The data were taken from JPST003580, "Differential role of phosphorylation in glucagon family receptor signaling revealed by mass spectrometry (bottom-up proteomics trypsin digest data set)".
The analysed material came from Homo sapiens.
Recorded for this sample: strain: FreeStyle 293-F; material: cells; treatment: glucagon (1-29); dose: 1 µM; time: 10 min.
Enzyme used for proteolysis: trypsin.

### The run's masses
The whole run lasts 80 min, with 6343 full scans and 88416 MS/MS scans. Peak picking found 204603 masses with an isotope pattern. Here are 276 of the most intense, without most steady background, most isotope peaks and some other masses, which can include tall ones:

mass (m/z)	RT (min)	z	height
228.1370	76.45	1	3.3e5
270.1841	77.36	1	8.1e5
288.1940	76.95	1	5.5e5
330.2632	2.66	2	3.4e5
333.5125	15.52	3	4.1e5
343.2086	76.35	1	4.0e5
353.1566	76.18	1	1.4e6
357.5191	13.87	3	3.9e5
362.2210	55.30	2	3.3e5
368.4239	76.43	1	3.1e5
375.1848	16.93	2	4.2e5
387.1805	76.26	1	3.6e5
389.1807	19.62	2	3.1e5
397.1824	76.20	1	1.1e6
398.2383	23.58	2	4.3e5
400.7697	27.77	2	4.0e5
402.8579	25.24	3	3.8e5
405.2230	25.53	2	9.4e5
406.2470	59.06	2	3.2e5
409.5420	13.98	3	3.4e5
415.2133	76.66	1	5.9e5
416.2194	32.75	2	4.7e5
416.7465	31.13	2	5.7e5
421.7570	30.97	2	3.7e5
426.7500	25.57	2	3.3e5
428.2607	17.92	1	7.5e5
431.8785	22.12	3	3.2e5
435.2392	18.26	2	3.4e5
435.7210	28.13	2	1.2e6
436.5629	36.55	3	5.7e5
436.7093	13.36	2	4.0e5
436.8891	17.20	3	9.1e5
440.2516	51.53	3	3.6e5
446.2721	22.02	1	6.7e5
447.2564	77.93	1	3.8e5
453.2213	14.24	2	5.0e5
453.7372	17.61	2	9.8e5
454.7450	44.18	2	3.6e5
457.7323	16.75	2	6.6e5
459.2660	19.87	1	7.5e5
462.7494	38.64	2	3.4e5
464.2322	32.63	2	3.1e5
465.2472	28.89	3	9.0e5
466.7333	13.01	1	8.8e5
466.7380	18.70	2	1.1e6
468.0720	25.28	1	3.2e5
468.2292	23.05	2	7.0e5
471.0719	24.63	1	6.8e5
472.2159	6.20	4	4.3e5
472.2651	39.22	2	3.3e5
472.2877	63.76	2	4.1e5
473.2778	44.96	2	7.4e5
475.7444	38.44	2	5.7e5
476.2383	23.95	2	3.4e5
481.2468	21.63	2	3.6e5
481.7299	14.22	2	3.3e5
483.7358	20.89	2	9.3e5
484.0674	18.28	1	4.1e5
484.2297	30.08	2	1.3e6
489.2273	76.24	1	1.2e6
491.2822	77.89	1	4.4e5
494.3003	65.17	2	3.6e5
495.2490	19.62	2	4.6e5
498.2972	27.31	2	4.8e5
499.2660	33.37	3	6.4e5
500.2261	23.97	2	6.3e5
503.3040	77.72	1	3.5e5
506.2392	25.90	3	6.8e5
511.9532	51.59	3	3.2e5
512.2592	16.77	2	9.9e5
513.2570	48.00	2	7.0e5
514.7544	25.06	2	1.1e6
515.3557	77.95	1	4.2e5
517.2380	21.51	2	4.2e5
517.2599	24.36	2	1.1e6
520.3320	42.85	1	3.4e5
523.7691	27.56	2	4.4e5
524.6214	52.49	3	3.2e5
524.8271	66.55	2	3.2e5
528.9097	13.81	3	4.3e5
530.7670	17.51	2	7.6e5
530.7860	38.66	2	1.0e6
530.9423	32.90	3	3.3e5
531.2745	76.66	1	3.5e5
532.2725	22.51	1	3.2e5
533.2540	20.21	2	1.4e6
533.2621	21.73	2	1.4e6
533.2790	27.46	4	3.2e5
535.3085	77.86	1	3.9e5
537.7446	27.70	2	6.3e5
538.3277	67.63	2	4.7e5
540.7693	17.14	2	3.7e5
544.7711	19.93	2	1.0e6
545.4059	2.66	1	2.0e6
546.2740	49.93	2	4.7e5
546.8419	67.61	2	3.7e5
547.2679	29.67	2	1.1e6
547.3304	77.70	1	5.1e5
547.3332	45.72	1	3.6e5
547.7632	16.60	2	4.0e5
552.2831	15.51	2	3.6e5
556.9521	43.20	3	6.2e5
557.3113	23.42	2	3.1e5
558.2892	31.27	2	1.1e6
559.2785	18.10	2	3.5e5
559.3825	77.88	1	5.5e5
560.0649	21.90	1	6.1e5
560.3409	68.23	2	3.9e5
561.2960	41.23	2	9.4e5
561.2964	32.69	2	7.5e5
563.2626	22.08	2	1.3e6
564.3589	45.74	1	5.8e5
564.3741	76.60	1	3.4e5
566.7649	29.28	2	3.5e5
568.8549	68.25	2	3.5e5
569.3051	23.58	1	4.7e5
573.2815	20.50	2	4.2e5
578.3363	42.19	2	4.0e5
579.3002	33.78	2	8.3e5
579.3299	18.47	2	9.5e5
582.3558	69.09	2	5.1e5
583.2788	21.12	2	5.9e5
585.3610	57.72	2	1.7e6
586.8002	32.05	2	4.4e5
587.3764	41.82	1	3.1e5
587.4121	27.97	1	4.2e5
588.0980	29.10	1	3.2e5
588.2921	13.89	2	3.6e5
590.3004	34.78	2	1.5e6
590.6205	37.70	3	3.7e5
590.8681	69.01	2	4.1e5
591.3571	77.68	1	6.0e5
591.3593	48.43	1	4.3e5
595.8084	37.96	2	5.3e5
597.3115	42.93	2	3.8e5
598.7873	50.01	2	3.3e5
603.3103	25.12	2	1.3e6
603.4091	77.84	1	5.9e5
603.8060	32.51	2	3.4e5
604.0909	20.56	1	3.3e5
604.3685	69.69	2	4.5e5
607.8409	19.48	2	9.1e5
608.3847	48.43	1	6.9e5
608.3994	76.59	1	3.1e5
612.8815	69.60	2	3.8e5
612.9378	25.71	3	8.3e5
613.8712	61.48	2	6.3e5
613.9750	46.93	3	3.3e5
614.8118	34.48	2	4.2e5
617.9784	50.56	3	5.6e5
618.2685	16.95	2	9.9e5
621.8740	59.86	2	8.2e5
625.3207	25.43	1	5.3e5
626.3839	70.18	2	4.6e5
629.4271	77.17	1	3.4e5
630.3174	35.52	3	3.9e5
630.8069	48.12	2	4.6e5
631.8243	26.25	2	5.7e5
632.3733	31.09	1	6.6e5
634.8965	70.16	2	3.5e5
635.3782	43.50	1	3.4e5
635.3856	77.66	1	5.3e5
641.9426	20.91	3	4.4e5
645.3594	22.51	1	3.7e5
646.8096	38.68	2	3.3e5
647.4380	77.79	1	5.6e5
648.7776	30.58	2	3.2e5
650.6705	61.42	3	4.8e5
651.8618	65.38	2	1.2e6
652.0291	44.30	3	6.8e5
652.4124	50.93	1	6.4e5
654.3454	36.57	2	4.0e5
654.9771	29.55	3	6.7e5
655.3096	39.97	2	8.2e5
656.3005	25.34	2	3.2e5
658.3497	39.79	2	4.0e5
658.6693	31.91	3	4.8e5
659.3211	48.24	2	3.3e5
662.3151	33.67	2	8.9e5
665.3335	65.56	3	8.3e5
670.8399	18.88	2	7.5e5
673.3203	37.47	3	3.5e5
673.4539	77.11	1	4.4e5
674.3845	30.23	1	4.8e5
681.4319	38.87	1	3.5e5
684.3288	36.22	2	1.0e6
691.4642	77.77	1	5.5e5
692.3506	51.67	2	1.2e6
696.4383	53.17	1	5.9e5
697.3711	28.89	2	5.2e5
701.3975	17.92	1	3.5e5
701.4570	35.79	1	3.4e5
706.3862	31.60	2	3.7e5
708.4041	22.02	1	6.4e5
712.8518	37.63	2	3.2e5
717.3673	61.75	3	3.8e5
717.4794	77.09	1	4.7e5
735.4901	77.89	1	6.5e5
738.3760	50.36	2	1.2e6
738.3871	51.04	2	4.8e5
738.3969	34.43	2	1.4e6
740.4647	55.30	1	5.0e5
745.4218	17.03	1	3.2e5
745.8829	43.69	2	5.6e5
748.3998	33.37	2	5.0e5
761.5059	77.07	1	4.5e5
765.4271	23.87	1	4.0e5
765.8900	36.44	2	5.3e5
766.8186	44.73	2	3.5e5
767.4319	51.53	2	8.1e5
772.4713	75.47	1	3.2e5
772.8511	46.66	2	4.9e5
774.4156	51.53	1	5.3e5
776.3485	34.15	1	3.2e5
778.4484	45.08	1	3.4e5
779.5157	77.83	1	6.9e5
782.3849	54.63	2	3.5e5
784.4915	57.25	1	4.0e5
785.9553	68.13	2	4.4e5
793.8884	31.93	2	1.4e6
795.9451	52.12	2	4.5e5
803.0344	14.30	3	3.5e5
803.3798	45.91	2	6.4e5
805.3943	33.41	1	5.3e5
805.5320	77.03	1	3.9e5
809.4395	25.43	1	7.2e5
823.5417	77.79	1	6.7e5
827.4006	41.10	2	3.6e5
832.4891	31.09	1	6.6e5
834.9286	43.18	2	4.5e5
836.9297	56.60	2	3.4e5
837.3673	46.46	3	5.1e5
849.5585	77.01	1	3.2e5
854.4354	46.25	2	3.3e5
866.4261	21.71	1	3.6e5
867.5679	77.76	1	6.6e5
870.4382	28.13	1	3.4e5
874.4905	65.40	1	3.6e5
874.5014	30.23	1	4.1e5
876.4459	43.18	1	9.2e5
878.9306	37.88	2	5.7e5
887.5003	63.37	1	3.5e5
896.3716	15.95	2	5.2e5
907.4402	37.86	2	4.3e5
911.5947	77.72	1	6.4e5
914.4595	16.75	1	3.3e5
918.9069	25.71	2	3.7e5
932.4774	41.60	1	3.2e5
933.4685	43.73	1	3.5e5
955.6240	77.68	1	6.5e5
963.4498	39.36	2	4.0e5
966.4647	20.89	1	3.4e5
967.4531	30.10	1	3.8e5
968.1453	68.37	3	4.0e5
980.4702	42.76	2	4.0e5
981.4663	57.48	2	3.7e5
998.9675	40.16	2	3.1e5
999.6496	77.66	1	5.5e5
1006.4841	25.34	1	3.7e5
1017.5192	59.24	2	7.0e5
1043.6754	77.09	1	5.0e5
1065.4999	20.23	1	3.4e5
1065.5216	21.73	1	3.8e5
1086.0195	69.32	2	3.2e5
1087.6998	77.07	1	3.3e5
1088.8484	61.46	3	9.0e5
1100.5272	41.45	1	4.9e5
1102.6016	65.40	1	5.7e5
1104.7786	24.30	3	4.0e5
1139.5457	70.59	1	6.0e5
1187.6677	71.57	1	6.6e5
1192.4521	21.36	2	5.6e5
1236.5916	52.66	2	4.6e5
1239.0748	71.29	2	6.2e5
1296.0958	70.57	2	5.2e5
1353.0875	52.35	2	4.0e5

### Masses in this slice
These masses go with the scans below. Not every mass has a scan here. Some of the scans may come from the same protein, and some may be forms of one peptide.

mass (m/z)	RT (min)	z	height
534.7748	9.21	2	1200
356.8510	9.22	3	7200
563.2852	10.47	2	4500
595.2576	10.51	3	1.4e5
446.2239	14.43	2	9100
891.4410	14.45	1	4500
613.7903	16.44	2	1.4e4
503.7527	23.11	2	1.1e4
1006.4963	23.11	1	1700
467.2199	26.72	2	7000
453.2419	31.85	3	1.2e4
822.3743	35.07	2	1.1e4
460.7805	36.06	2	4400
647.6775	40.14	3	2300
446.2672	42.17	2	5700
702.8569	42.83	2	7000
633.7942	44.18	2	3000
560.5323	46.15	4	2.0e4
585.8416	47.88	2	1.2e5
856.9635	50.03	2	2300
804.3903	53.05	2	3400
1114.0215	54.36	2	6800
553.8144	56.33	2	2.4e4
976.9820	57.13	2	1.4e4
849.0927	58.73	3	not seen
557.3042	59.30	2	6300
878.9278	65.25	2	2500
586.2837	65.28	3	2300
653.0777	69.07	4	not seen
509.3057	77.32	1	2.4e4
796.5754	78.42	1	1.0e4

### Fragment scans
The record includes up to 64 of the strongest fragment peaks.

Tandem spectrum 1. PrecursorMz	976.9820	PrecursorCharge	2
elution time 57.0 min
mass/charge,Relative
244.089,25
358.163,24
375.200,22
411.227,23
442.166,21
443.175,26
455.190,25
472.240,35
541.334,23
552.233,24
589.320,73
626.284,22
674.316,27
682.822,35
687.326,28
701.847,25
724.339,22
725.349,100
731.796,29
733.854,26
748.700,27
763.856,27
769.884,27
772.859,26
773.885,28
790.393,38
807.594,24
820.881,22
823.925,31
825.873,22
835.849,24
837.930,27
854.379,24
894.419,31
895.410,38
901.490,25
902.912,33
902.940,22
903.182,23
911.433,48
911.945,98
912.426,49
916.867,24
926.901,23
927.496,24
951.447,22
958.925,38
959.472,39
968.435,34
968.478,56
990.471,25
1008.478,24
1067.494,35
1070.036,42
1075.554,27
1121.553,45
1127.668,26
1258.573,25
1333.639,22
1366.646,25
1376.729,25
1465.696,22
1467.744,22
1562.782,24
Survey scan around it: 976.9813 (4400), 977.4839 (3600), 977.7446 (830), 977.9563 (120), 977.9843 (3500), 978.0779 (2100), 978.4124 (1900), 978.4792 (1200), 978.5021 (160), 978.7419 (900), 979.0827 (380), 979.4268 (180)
Possible sequences:
1. EENVGLHQTLDQTLNEL: toss-up
Explained peaks: 358.163: y3-NH3, 589.320: y5, 674.316: b12-NH3²⁺, 682.822: b12²⁺, 724.339: b13-H2O²⁺, 902.912: b16-NH3²⁺, 911.433: b16²⁺, 927.496: y8-H2O, 968.478: prec-NH3²⁺, 990.471: b9-H2O, 1008.478: b9, 1121.553: b10, 1465.696: b13

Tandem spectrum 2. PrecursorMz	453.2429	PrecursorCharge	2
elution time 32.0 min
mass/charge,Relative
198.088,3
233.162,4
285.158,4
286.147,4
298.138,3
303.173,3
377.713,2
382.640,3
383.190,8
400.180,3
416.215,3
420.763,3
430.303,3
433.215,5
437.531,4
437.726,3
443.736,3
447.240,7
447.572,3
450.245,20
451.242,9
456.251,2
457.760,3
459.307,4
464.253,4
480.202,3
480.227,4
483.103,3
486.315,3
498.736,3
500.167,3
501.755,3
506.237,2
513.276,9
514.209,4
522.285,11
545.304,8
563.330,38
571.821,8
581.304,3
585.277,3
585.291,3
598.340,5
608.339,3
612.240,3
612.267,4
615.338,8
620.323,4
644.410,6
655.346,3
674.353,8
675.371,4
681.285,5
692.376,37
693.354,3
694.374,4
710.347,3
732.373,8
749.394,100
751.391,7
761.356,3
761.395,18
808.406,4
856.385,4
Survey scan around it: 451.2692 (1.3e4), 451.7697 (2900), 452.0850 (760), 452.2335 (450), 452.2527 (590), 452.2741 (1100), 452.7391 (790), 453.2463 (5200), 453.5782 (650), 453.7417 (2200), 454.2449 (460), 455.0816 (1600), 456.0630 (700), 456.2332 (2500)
Possible sequences:
1. [+57.0215]-VGELFQR: very likely
Explained peaks: 286.147: y2-NH3, 303.173: y2, 433.215: y3-NH3, 450.245: y3, 456.251: b4, 563.330: y4, 674.353: y5-H2O, 692.376: y5, 732.373: y6-NH3, 749.394: y6

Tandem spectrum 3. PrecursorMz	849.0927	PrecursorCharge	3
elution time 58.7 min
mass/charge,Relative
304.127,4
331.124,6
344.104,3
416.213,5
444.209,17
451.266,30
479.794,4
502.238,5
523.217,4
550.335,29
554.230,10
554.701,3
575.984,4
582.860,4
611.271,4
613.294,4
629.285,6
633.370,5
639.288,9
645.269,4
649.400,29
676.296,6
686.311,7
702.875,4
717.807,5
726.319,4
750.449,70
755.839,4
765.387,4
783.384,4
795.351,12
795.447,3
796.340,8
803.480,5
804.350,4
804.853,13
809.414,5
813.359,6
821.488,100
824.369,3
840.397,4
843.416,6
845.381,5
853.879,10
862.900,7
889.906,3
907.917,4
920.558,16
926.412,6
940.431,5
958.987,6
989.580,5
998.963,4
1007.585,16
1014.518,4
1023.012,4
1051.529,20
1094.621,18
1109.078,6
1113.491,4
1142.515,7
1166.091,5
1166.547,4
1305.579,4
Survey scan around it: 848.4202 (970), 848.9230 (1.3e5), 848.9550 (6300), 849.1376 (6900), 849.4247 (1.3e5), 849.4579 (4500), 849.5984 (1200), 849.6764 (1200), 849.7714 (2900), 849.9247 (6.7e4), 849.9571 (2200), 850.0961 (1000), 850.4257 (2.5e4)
Possible sequences:
1. SENLGQGDKPDYFSSVATVVYLR: near certain
Explained peaks: 331.124: b3, 416.213: a4, 444.209: b4, 451.266: y3, 523.217: PDYF internal, 550.335: y4, 611.271: b6-H2O, 629.285: b6, 649.400: y5, 686.311: b7, 702.875: y12²⁺, 717.807: b13-NH3²⁺, 726.319: b13²⁺, 750.449: y6, 803.480: y7-H2O, 804.350: b15-H2O²⁺, 804.853: b15-NH3²⁺, 813.359: b15²⁺, 821.488: y7, 843.416: prec-NH3³⁺, 853.879: b16-H2O²⁺, 862.900: b16²⁺, 889.906: b17-NH3²⁺, 920.558: y8, 940.431: b18-NH3²⁺, 958.987: y17²⁺, 989.580: y9-H2O, 1007.585: y9, 1014.518: y18-NH3²⁺, 1023.012: y18²⁺, 1051.529: y19²⁺, 1094.621: y10

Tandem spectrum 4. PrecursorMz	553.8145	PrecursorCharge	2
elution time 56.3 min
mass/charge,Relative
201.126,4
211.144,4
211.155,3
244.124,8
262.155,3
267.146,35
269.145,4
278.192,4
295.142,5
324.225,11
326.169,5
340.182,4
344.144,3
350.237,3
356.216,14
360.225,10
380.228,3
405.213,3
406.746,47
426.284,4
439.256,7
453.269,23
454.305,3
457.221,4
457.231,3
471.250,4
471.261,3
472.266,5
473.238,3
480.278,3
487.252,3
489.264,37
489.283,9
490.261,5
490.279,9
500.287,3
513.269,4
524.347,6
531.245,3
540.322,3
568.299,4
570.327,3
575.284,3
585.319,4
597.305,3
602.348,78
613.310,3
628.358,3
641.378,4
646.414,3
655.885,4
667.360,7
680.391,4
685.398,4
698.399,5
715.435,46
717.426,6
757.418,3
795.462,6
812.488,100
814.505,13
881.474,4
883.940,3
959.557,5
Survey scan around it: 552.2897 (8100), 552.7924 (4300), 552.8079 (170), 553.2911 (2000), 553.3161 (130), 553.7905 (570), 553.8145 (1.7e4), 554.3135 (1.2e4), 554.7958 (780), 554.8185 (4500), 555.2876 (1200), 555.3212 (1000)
Possible sequences:
1. FFPLIEVNK: near certain
Explained peaks: 211.144: PL internal, 267.146: a2, 295.142: b2, 324.225: PLI internal, 356.216: LIE internal, 360.225: y3, 406.746: y7²⁺, 453.269: PLIE internal, 471.261: y4-H2O, 480.278: y8²⁺, 489.264: y4, 585.319: y5-NH3, 602.348: y5, 698.399: y6-NH3, 715.435: y6, 795.462: y7-NH3, 812.488: y7, 959.557: y8

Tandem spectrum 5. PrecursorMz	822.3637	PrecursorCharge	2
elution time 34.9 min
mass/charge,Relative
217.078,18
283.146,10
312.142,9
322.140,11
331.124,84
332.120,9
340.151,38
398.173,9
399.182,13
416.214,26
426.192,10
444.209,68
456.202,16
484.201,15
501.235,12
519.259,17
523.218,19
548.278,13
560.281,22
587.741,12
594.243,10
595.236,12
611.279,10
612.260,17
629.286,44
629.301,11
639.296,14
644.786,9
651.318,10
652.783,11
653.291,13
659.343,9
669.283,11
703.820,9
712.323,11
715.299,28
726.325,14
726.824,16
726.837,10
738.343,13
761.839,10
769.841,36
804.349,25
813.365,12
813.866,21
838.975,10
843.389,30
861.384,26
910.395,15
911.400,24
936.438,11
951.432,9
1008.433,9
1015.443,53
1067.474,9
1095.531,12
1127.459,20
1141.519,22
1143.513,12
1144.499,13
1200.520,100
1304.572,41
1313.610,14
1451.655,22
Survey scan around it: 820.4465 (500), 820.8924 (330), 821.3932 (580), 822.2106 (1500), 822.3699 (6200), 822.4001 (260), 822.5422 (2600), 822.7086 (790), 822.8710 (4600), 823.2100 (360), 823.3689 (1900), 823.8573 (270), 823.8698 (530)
Relative to scan 3, the neutral mass is about 901.54 Da lighter. Recurring here: scan 3's b3, b4, b6 and b13²⁺.
Possible sequences:
1. SENLGQGDKPDYFSS: near certain
Explained peaks: 217.078: b2, 322.140: y3-H2O, 331.124: b3, 340.151: y3, 398.173: YFS internal, 416.214: a4, 426.192: b4-H2O, 444.209: b4, 484.201: b5-NH3, 501.235: b5, 523.218: PDYF internal, 611.279: b6-H2O, 612.260: b6-NH3, 629.286: b6, 652.783: b12²⁺, 653.291: b12²⁺ isotope, 669.283: b7-NH3, 715.299: y6, 726.325: b13²⁺, 726.824: b13²⁺ isotope, 769.841: b14²⁺, 813.365: prec-H2O²⁺, 813.866: prec-NH3²⁺, 843.389: y7, 1015.443: y9, 1141.519: b11, 1143.513: y10, 1200.520: y11, 1304.572: b12, 1313.610: y12, 1451.655: b13

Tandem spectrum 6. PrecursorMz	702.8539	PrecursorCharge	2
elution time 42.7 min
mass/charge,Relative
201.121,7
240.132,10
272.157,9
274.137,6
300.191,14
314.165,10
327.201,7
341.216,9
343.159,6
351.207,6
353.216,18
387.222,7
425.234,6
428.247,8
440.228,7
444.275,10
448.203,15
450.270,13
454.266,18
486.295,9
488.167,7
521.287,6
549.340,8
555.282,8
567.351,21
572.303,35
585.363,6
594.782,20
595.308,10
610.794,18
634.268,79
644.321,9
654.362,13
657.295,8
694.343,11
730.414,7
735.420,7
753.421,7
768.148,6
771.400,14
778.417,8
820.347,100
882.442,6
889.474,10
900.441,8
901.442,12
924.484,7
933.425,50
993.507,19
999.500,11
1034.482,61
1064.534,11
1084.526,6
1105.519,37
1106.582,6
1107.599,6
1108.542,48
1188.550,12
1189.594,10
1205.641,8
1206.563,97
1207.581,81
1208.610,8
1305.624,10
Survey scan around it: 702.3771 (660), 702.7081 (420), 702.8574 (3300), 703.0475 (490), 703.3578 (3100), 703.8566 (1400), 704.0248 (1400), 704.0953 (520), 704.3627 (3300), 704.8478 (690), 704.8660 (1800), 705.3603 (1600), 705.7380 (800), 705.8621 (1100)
Possible sequences:
1. VVTATLWGEDADK: near certain
Explained peaks: 201.121: VT internal, 274.137: TAT internal, 300.191: b3, 353.216: b4-H2O, 387.222: TATL internal, 448.203: y4, 454.266: b5-H2O, 567.351: b6-H2O, 585.363: b6, 594.782: y11-H2O²⁺, 634.268: y6, 644.321: y12-H2O²⁺, 694.343: prec-NH3²⁺, 753.421: b7-H2O, 820.347: y7, 933.425: y8, 1034.482: y9, 1105.519: y10, 1188.550: y11-H2O, 1206.563: y11, 1305.624: y12

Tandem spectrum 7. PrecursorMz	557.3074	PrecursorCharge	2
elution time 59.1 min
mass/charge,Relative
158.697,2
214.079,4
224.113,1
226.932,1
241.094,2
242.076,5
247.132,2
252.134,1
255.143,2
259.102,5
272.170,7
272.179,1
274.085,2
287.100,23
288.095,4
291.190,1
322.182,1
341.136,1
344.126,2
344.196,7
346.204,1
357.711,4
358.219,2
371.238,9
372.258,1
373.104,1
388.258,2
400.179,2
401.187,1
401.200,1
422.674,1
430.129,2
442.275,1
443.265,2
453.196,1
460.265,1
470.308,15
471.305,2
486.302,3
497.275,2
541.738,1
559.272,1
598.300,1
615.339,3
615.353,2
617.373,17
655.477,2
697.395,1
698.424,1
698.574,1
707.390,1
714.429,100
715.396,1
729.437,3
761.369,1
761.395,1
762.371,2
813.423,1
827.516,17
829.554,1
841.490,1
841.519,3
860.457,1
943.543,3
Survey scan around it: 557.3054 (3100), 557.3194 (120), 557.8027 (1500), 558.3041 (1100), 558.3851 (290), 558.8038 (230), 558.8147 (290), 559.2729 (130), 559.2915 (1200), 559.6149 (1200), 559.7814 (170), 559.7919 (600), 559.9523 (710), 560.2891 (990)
Possible sequences:
1. NGDIVRFHR: long shot
Explained peaks: 259.102: a3, 287.100: b3, 357.711: y5²⁺, 400.179: b4, 615.353: y4, 697.395: y5-NH3, 714.429: y5, 827.516: y6

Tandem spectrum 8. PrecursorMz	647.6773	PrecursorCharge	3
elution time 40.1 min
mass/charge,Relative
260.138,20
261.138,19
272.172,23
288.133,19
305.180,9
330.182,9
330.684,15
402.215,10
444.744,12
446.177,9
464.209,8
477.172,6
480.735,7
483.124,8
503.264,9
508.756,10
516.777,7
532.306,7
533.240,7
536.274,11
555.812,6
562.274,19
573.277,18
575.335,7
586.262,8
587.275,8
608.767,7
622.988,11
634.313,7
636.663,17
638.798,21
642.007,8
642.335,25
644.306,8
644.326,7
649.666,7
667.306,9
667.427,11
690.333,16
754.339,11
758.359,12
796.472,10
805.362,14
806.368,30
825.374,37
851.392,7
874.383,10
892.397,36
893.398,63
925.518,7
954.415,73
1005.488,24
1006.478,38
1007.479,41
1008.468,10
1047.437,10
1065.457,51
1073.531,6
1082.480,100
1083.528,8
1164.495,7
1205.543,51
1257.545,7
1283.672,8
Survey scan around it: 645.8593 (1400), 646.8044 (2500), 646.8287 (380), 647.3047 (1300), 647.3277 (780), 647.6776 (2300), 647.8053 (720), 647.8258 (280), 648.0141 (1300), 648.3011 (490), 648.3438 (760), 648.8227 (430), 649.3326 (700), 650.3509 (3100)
Possible sequences: unknown

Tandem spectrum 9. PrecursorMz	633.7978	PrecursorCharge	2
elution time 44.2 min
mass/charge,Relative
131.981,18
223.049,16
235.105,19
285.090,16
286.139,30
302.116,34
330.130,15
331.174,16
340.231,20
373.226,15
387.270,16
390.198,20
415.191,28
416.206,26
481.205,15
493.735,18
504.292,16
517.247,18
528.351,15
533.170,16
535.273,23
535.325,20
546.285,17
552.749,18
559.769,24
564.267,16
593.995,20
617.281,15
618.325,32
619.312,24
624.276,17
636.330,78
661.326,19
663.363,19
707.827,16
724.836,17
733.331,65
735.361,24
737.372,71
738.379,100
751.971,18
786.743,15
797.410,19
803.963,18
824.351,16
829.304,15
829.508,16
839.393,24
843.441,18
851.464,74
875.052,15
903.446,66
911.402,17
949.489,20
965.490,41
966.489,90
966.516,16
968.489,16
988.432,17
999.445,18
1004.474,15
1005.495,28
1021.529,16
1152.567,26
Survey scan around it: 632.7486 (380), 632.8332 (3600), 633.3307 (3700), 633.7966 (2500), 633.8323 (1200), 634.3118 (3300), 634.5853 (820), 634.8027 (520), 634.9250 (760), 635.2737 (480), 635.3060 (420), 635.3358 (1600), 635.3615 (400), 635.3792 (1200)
Possible sequences:
1. DFTGIDDLENK: toss-up
Explained peaks: 235.105: a2, 390.198: y3, 493.735: y9-H2O²⁺, 733.331: y6, 903.446: y8, 988.432: b9-H2O, 1004.474: y9

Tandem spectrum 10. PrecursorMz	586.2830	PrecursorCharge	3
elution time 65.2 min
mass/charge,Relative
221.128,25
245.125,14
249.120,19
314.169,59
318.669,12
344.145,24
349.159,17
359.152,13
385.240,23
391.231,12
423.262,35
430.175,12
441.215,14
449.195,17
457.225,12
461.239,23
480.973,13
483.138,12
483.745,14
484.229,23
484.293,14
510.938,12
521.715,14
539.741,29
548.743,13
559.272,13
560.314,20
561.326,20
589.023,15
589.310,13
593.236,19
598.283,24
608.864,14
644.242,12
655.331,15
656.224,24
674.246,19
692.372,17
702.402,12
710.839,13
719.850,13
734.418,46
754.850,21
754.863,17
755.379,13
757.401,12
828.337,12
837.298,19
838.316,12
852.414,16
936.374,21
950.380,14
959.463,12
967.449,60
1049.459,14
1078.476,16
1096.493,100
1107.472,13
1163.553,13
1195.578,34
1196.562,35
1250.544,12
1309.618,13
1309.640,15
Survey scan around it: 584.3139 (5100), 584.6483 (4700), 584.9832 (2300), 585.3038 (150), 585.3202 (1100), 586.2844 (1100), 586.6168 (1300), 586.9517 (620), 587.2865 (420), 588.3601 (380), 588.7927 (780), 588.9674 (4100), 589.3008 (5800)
Possible sequences:
1. TFAELVEDYEHYIK: near certain
Explained peaks: 221.128: a2, 249.120: b2, 314.169: AEL internal, 344.145: VED internal, 423.262: y3, 449.195: b4, 457.225: LVED internal, 461.239: FAEL internal, 484.229: y7²⁺, 539.741: y8-H2O²⁺, 548.743: y8²⁺, 560.314: y4, 593.236: YEHY internal, 598.283: y9²⁺, 710.839: y11-NH3²⁺, 754.863: y12²⁺, 852.414: y6, 967.449: y7, 1078.476: y8-H2O, 1096.493: y8, 1195.578: y9

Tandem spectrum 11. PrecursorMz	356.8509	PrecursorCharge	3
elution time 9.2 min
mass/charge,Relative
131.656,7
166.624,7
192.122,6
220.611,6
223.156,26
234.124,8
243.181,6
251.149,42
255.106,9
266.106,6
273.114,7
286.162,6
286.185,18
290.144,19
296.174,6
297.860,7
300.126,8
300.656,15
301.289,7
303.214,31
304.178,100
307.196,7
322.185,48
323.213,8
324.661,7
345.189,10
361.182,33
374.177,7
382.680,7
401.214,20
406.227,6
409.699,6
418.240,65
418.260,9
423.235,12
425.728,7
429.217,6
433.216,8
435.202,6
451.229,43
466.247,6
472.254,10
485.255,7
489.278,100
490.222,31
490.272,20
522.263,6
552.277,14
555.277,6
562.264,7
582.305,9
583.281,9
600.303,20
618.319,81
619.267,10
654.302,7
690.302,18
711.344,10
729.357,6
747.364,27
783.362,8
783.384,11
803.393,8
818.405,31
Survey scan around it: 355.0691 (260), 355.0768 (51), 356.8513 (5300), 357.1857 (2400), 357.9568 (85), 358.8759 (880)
Possible sequences:
1. HIAEEADRK: near certain
Explained peaks: 223.156: a2, 251.149: b2, 286.185: y2-NH3, 300.656: y5-H2O²⁺, 303.214: y2, 304.178: b3-H2O, 322.185: b3, 401.214: y3-NH3, 409.699: y7²⁺, 418.240: y3, 423.235: a4, 433.216: b4-H2O, 451.229: b4, 466.247: y8²⁺, 472.254: y4-NH3, 489.278: y4, 562.264: b5-H2O, 600.303: y5-H2O, 618.319: y5, 729.357: y6-H2O, 747.364: y6, 818.405: y7

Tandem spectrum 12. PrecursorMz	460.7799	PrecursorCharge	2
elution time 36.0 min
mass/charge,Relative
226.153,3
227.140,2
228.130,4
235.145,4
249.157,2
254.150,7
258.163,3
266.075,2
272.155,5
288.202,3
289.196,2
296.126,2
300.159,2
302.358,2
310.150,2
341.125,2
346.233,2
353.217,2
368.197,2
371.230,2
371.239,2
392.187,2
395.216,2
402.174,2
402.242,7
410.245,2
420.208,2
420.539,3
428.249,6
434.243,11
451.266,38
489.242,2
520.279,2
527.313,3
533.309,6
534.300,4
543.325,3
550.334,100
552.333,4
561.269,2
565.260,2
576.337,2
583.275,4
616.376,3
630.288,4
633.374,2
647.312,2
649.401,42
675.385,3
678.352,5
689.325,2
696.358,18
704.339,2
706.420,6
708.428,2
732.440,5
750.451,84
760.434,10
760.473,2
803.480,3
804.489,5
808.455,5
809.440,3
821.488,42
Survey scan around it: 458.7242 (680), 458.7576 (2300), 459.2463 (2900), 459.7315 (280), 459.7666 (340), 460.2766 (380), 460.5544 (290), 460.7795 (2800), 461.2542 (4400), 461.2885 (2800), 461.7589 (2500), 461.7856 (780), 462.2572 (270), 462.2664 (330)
Against scan 3, the neutral mass is about 1624.71 Da lighter. Shared peaks include scan 3's y3, y4, y5, y6 and y7.
Possible sequences:
1. VATVVYLR: near certain
Explained peaks: 254.150: b3-H2O, 288.202: y2, 353.217: b4-H2O, 371.230: b4, 402.242: y7-H2O²⁺, 434.243: y3-NH3, 451.266: y3, 533.309: y4-NH3, 550.334: y4, 649.401: y5, 732.440: y6-H2O, 750.451: y6, 803.480: y7-H2O, 821.488: y7

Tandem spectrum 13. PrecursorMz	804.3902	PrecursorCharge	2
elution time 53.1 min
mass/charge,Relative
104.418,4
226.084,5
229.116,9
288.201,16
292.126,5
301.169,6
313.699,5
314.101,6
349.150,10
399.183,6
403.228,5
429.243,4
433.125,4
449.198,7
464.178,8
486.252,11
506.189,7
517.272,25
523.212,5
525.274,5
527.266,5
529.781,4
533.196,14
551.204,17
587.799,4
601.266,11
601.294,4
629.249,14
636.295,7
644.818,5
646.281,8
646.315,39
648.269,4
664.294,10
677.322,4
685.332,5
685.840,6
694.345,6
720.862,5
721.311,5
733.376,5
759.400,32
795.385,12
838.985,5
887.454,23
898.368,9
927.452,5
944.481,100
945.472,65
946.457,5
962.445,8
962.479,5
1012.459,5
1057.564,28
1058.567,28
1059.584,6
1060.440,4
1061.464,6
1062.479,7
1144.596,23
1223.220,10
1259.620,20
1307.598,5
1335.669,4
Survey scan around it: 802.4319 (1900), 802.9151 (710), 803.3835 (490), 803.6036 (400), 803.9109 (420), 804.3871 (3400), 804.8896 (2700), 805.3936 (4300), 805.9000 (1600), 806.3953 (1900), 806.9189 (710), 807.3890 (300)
Possible sequences:
1. GYQDSIGQLENDLR: near certain
Explained peaks: 229.116: DL internal, 288.201: y2, 349.150: b3, 403.228: y3, 464.178: b4, 517.272: y4, 523.212: a5, 533.196: b5-H2O, 551.204: b5, 636.295: a6, 646.281: b6-H2O, 646.315: y5, 664.294: b6, 685.332: y12-H2O²⁺, 685.840: y12-NH3²⁺, 694.345: y12²⁺, 721.311: b7, 759.400: y6, 795.385: prec-H2O²⁺, 887.454: y7, 927.452: y8-NH3, 944.481: y8, 962.445: b9, 1057.564: y9, 1058.567: y9 isotope, 1144.596: y10, 1259.620: y11

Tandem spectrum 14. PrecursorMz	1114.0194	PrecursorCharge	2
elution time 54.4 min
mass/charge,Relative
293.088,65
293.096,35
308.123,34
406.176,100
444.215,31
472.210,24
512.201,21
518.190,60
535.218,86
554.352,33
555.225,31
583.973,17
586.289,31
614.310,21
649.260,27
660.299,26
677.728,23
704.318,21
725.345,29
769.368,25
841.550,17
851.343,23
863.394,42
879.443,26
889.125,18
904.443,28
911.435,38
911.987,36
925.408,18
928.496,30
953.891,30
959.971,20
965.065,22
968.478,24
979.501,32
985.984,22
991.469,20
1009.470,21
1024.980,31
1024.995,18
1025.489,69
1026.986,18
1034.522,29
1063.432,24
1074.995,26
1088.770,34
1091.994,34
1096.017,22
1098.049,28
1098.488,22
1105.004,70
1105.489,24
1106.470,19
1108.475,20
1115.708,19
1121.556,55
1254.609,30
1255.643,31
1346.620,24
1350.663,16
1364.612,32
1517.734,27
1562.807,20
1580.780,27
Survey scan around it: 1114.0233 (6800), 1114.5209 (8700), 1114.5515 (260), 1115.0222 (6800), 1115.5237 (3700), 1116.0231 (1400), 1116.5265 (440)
Possible sequences:
1. EENVGLHQTLDQTLNELNC[+57.0215]: near certain
Explained peaks: 293.088: y2, 406.176: y3, 472.210: b4, 512.201: b5-NH3, 518.190: y4-NH3, 535.218: y4, 649.260: y5, 863.394: y7, 911.435: b16²⁺, 1024.995: b18²⁺, 1105.004: prec-H2O²⁺, 1106.470: y9, 1121.556: b10, 1346.620: b12-H2O

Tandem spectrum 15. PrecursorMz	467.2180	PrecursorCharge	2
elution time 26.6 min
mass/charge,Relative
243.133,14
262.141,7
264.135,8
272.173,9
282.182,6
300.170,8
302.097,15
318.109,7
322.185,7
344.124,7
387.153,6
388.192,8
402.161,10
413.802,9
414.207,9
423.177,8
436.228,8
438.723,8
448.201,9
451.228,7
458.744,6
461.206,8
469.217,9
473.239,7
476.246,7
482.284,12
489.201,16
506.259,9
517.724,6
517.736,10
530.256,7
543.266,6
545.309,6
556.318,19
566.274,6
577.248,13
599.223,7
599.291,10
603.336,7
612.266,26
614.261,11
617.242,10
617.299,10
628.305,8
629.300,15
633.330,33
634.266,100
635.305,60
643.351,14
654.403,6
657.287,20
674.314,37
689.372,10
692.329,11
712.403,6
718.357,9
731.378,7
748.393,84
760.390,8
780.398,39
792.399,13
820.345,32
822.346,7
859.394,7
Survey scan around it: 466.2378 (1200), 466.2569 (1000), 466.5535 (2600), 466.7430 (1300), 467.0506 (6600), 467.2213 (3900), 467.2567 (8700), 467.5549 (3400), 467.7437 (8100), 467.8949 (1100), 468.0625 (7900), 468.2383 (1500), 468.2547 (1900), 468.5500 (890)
Compared with scan 6, this peptide measures about 471.27 Da lighter. Shared peaks include that scan's y4, y6 and y7.
Possible sequences:
1. LWGEDADK: near certain
Explained peaks: 262.141: y2, 272.173: a2, 300.170: b2, 302.097: GED internal, 402.161: y7-NH3²⁺, 448.201: y4, 577.248: y5, 617.242: y6-NH3, 634.266: y6, 820.345: y7

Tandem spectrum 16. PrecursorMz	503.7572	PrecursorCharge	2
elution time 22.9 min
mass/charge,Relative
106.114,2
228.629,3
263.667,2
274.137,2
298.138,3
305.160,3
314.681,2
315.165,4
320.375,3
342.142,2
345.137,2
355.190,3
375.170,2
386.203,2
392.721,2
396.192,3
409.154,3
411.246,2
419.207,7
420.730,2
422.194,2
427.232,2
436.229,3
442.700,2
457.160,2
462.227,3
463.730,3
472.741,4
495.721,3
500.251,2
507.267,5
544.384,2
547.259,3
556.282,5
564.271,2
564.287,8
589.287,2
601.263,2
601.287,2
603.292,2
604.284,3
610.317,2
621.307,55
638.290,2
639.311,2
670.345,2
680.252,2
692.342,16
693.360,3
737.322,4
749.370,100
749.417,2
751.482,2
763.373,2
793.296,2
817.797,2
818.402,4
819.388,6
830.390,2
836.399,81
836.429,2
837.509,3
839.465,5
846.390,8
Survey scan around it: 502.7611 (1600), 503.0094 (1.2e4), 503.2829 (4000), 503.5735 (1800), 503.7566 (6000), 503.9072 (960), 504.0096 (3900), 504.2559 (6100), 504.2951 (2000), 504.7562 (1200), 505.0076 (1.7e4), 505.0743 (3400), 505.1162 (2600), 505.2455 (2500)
Possible sequences:
1. [+57.0215]-LSGAGGAGGFR: very likely
Explained peaks: 274.137: y6-NH3²⁺, 305.160: y2-NH3, 315.165: b3, 386.203: b4, 419.207: y4-NH3, 436.229: y4, 507.267: y5, 547.259: y6-NH3, 564.287: y6, 604.284: y7-NH3, 621.307: y7, 692.342: y8, 749.370: y9, 836.399: y10

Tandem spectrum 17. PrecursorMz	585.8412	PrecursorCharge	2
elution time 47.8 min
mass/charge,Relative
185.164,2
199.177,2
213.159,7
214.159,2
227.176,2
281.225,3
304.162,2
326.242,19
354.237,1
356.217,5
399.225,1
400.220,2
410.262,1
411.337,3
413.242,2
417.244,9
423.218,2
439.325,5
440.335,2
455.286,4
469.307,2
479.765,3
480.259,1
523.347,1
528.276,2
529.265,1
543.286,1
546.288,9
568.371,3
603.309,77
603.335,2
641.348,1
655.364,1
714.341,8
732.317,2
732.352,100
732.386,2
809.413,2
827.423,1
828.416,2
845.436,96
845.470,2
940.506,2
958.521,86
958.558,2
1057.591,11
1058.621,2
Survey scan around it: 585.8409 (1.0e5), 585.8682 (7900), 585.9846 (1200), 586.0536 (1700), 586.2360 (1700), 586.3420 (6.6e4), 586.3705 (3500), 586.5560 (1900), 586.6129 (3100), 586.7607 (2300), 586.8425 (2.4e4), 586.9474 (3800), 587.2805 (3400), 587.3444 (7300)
Possible sequences:
1. LVILEGELER: near certain
Explained peaks: 185.164: a2, 213.159: b2, 227.176: IL internal, 304.162: y2, 326.242: b3, 356.217: ILE internal, 400.220: y3-NH3, 413.242: ILEG internal, 417.244: y3, 423.218: y7²⁺, 439.325: b4, 455.286: VILE internal, 479.765: y8²⁺, 528.276: y4-H2O, 529.265: y4-NH3, 546.288: y4, 568.371: b5, 603.309: y5, 714.341: y6-H2O, 732.352: y6, 827.423: y7-H2O, 828.416: y7-NH3, 845.436: y7, 940.506: y8-H2O, 958.521: y8, 1057.591: y9

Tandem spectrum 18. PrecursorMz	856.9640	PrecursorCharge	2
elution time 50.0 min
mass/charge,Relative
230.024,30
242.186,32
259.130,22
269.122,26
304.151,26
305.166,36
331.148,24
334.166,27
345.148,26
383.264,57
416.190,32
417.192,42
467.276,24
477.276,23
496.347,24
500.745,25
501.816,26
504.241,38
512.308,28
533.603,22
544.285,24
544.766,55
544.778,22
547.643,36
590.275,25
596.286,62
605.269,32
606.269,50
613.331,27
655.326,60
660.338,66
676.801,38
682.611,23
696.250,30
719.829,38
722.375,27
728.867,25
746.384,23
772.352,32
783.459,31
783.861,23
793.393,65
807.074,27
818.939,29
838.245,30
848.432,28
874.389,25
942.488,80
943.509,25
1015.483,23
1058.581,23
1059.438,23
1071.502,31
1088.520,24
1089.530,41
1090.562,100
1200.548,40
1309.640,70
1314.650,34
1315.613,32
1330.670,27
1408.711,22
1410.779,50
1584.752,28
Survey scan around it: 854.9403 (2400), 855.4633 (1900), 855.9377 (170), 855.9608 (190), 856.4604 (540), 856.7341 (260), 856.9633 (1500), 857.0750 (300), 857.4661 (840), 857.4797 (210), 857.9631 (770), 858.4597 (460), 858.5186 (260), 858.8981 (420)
Possible sequences:
1. [+57.0215]-LVILEGELERAEER: toss-up
Explained peaks: 242.186: a2, 383.264: b3, 496.347: b4, 504.241: y4, 544.766: y9²⁺, 660.338: y5, 722.375: y12²⁺, 772.352: y6-NH3, 1071.502: y9-NH3, 1088.520: y9, 1200.548: y10-NH3, 1330.670: y11

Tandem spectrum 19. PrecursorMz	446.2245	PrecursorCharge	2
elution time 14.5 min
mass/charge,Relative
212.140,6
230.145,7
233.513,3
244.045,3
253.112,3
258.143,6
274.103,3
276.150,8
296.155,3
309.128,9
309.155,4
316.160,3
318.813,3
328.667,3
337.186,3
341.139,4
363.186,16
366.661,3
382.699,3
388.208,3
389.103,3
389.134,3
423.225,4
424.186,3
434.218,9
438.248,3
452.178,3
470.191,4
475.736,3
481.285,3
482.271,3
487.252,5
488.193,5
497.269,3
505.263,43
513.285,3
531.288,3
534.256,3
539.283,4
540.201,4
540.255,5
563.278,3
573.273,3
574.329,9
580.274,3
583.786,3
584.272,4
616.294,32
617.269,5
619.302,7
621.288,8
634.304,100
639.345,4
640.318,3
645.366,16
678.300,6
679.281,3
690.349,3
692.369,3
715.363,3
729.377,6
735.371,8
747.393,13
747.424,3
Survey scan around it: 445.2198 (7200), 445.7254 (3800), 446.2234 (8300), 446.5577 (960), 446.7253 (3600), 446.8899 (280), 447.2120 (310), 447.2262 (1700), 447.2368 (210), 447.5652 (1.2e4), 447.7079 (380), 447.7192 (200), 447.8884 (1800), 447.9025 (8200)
Possible sequences:
1. [+57.0215]-SLEAASEK: very likely
Explained peaks: 258.143: b2, 276.150: y2, 363.186: y3, 434.218: y4, 487.252: y5-H2O, 505.263: y5, 616.294: b6, 617.269: y6-NH3, 634.304: y6, 729.377: y7-H2O, 747.393: y7

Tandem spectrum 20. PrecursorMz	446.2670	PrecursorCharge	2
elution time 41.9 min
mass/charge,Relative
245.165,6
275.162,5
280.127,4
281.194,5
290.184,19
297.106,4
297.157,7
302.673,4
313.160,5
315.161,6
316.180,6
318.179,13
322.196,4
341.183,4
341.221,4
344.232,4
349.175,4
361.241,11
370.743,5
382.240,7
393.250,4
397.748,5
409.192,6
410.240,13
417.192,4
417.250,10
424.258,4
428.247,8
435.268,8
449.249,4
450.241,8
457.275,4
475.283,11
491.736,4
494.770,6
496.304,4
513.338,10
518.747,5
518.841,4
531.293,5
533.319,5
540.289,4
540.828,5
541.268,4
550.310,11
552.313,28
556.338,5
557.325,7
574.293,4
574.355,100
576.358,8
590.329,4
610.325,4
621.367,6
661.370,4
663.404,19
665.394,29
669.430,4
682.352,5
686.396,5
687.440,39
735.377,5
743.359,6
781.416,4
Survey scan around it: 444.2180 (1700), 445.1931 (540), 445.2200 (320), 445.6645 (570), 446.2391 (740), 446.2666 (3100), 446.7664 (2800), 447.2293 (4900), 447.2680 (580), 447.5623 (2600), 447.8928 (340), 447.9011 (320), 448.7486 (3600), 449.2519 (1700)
Possible sequences:
1. [+57.0215]-FIVNTLK: very likely
Explained peaks: 290.184: a2, 318.179: b2, 361.241: y3, 417.250: b3, 428.247: IVNT internal, 457.275: y4-H2O, 475.283: y4, 531.293: b4, 556.338: y5-H2O, 557.325: y5-NH3, 574.355: y5, 669.430: y6-H2O, 687.440: y6

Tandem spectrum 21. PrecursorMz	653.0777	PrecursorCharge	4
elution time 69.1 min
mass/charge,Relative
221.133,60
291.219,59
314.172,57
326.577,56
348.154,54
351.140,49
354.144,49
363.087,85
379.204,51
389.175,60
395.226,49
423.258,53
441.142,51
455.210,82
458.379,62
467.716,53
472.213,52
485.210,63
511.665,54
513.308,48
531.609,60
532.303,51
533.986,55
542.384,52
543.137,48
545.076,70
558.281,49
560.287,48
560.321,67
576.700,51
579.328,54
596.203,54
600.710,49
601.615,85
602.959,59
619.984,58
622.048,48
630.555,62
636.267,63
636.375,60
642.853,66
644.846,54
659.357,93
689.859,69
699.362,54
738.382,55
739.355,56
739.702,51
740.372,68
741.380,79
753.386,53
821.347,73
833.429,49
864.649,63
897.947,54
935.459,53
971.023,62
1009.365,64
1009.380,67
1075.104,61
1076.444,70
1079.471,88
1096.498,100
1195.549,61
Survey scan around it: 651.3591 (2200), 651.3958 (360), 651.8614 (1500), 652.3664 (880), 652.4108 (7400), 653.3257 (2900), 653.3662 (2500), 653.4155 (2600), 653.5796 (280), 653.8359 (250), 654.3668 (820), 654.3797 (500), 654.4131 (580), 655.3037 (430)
Compared with scan 10, the neutral mass is about 852.45 Da heavier. Shared peaks include scan 10's y3, y4 and y8.
Possible sequences:
1. IHQPYTLTFAELVEDYEHYIK: very likely
Explained peaks: 379.204: b3, 423.258: y3, 560.321: y4, 699.362: b12-NH3²⁺, 740.372: b6, 935.459: y15²⁺, 1079.471: y8-NH3, 1096.498: y8, 1195.549: y9

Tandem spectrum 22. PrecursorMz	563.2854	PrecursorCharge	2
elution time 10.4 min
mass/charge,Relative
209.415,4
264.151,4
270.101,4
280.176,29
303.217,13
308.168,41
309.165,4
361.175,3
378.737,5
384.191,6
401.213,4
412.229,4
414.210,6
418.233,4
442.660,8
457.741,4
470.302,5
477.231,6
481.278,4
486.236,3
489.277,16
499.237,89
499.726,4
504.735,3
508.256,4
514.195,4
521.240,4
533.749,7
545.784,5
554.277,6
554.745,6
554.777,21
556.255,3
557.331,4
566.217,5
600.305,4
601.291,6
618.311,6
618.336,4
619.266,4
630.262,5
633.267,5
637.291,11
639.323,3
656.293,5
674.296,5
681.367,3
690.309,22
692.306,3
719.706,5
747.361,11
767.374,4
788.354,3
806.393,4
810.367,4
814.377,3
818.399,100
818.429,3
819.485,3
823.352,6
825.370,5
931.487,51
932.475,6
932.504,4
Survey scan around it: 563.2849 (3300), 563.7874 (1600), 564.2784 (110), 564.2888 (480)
Relative to scan 11, this peptide measures about 57.03 Da heavier. The peaks in common include scan 11's y2, y3, y4, y5, y6 and y7. Moved by the same mass: that scan's b2 to 308.168, b4 to 508.256.
Possible sequences:
1. [+57.0215]-HIAEEADRK: toss-up
2. H[+57.0215]IAEEADRK: long shot
Positional isomers that this scan does not fully resolve.
Explained peaks, taking the likeliest candidate: 280.176: a2, 303.217: y2, 308.168: b2, 401.213: y3-NH3, 418.233: y3, 457.741: y8-NH3²⁺, 489.277: y4, 508.256: b4, 554.277: prec-H2O²⁺, 554.777: prec-NH3²⁺, 600.305: y5-H2O, 601.291: y5-NH3, 618.311: y5, 637.291: b5, 690.309: b6-H2O, 747.361: y6, 818.399: y7, 823.352: b7, 931.487: y8

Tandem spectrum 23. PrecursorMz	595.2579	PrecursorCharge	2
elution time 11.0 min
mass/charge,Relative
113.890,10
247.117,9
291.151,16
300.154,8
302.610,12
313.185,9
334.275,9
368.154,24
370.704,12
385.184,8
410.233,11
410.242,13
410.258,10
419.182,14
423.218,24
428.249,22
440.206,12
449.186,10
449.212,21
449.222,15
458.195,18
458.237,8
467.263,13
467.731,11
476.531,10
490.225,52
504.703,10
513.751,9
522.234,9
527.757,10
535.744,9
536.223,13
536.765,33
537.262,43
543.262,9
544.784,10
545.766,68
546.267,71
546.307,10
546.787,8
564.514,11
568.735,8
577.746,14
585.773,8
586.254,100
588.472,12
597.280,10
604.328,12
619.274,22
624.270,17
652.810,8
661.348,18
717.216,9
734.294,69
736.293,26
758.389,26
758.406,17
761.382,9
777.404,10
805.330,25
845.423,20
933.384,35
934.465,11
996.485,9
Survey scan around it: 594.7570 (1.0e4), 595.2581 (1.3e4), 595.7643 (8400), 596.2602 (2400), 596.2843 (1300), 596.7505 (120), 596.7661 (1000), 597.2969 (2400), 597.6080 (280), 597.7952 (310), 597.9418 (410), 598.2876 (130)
Possible sequences:
1. QQQADEAEDR: near certain
Explained peaks: 368.154: b3-NH3, 385.184: b3, 419.182: y3, 458.195: y8-H2O²⁺, 490.225: y4, 586.254: prec-H2O²⁺, 619.274: y5, 734.294: y6, 805.330: y7, 933.384: y8

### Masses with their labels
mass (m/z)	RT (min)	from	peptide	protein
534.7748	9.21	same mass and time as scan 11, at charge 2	HIAEEADRK	TPM4 (or a close relative)
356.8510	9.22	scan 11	HIAEEADRK	TPM4 (or a close relative)
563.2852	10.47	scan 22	[+57.0215]-HIAEEADRK (site uncertain)	TPM4 (or a close relative)
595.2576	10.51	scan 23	QQQADEAEDR	TPM4
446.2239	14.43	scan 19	[+57.0215]-SLEAASEK	TPM4
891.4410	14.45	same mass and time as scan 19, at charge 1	[+57.0215]-SLEAASEK	TPM4
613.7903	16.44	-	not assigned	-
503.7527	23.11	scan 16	[+57.0215]-LSGAGGAGGFR	INA
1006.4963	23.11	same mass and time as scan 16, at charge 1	[+57.0215]-LSGAGGAGGFR	INA
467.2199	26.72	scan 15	LWGEDADK	RPA1
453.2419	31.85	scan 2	[+57.0215]-VGELFQR	INA
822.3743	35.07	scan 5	SENLGQGDKPDYFSS	RPA1
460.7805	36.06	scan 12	VATVVYLR	RPA1
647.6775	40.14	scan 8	not assigned	-
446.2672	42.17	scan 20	[+57.0215]-FIVNTLK	RPA1 (or a close relative)
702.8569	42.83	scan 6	VVTATLWGEDADK	RPA1
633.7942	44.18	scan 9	DFTGIDDLENK (only a guess)	RPA1, if the peptide is right
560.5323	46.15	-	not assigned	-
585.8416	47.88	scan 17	LVILEGELER	TPM4 (or a close relative)
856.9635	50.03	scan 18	[+57.0215]-LVILEGELERAEER (only a guess)	TPM4, if the peptide is right
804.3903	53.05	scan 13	GYQDSIGQLENDLR	INA
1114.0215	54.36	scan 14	EENVGLHQTLDQTLNELNC[+57.0215]	TPM4
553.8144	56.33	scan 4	FFPLIEVNK	RPA1
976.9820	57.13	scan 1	EENVGLHQTLDQTLNEL (only a guess)	TPM4, if the peptide is right
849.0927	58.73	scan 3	SENLGQGDKPDYFSSVATVVYLR	RPA1
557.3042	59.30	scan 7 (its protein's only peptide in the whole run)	NGDIVRFHR (only a guess)	POT1, if the peptide is right (rests on one peptide)
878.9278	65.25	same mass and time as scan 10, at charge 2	TFAELVEDYEHYIK	DDX20
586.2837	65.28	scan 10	TFAELVEDYEHYIK	DDX20
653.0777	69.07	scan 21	IHQPYTLTFAELVEDYEHYIK	DDX20
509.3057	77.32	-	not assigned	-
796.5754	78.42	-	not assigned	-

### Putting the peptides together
- Scans 2, 13 and 16: 3 peptides of Alpha-internexin (INA, Q16352). These scans cover residues 29-39, 139-145 and 353-366 of its 499 residues.
- Scans 3, 4, 5, 6, 12, 15 and 20: 7 peptides of Replication protein A 70 kDa DNA-binding subunit (RPA1, P27694). These scans cover residues 82-88, 245-253, 355-367 and 450-472 of its 616 residues. 1 of the peptides could also come from a close relative. Scan 9 may belong here too.
- Scans 10 and 21: 2 peptides of Probable ATP-dependent RNA helicase DDX20 (DDX20, Q9UHI6). These scans cover residues 583-603 of its 824 residues.
- Scans 11, 14, 17, 19, 22 and 23: 5 peptides of Tropomyosin alpha-4 chain (TPM4, P67936). These scans cover residues 18-27, 117-125, 133-142, 170-177 and 229-247 of its 248 residues. 2 of the peptides could also come from a close relative. Scans 1 and 18 may belong here too.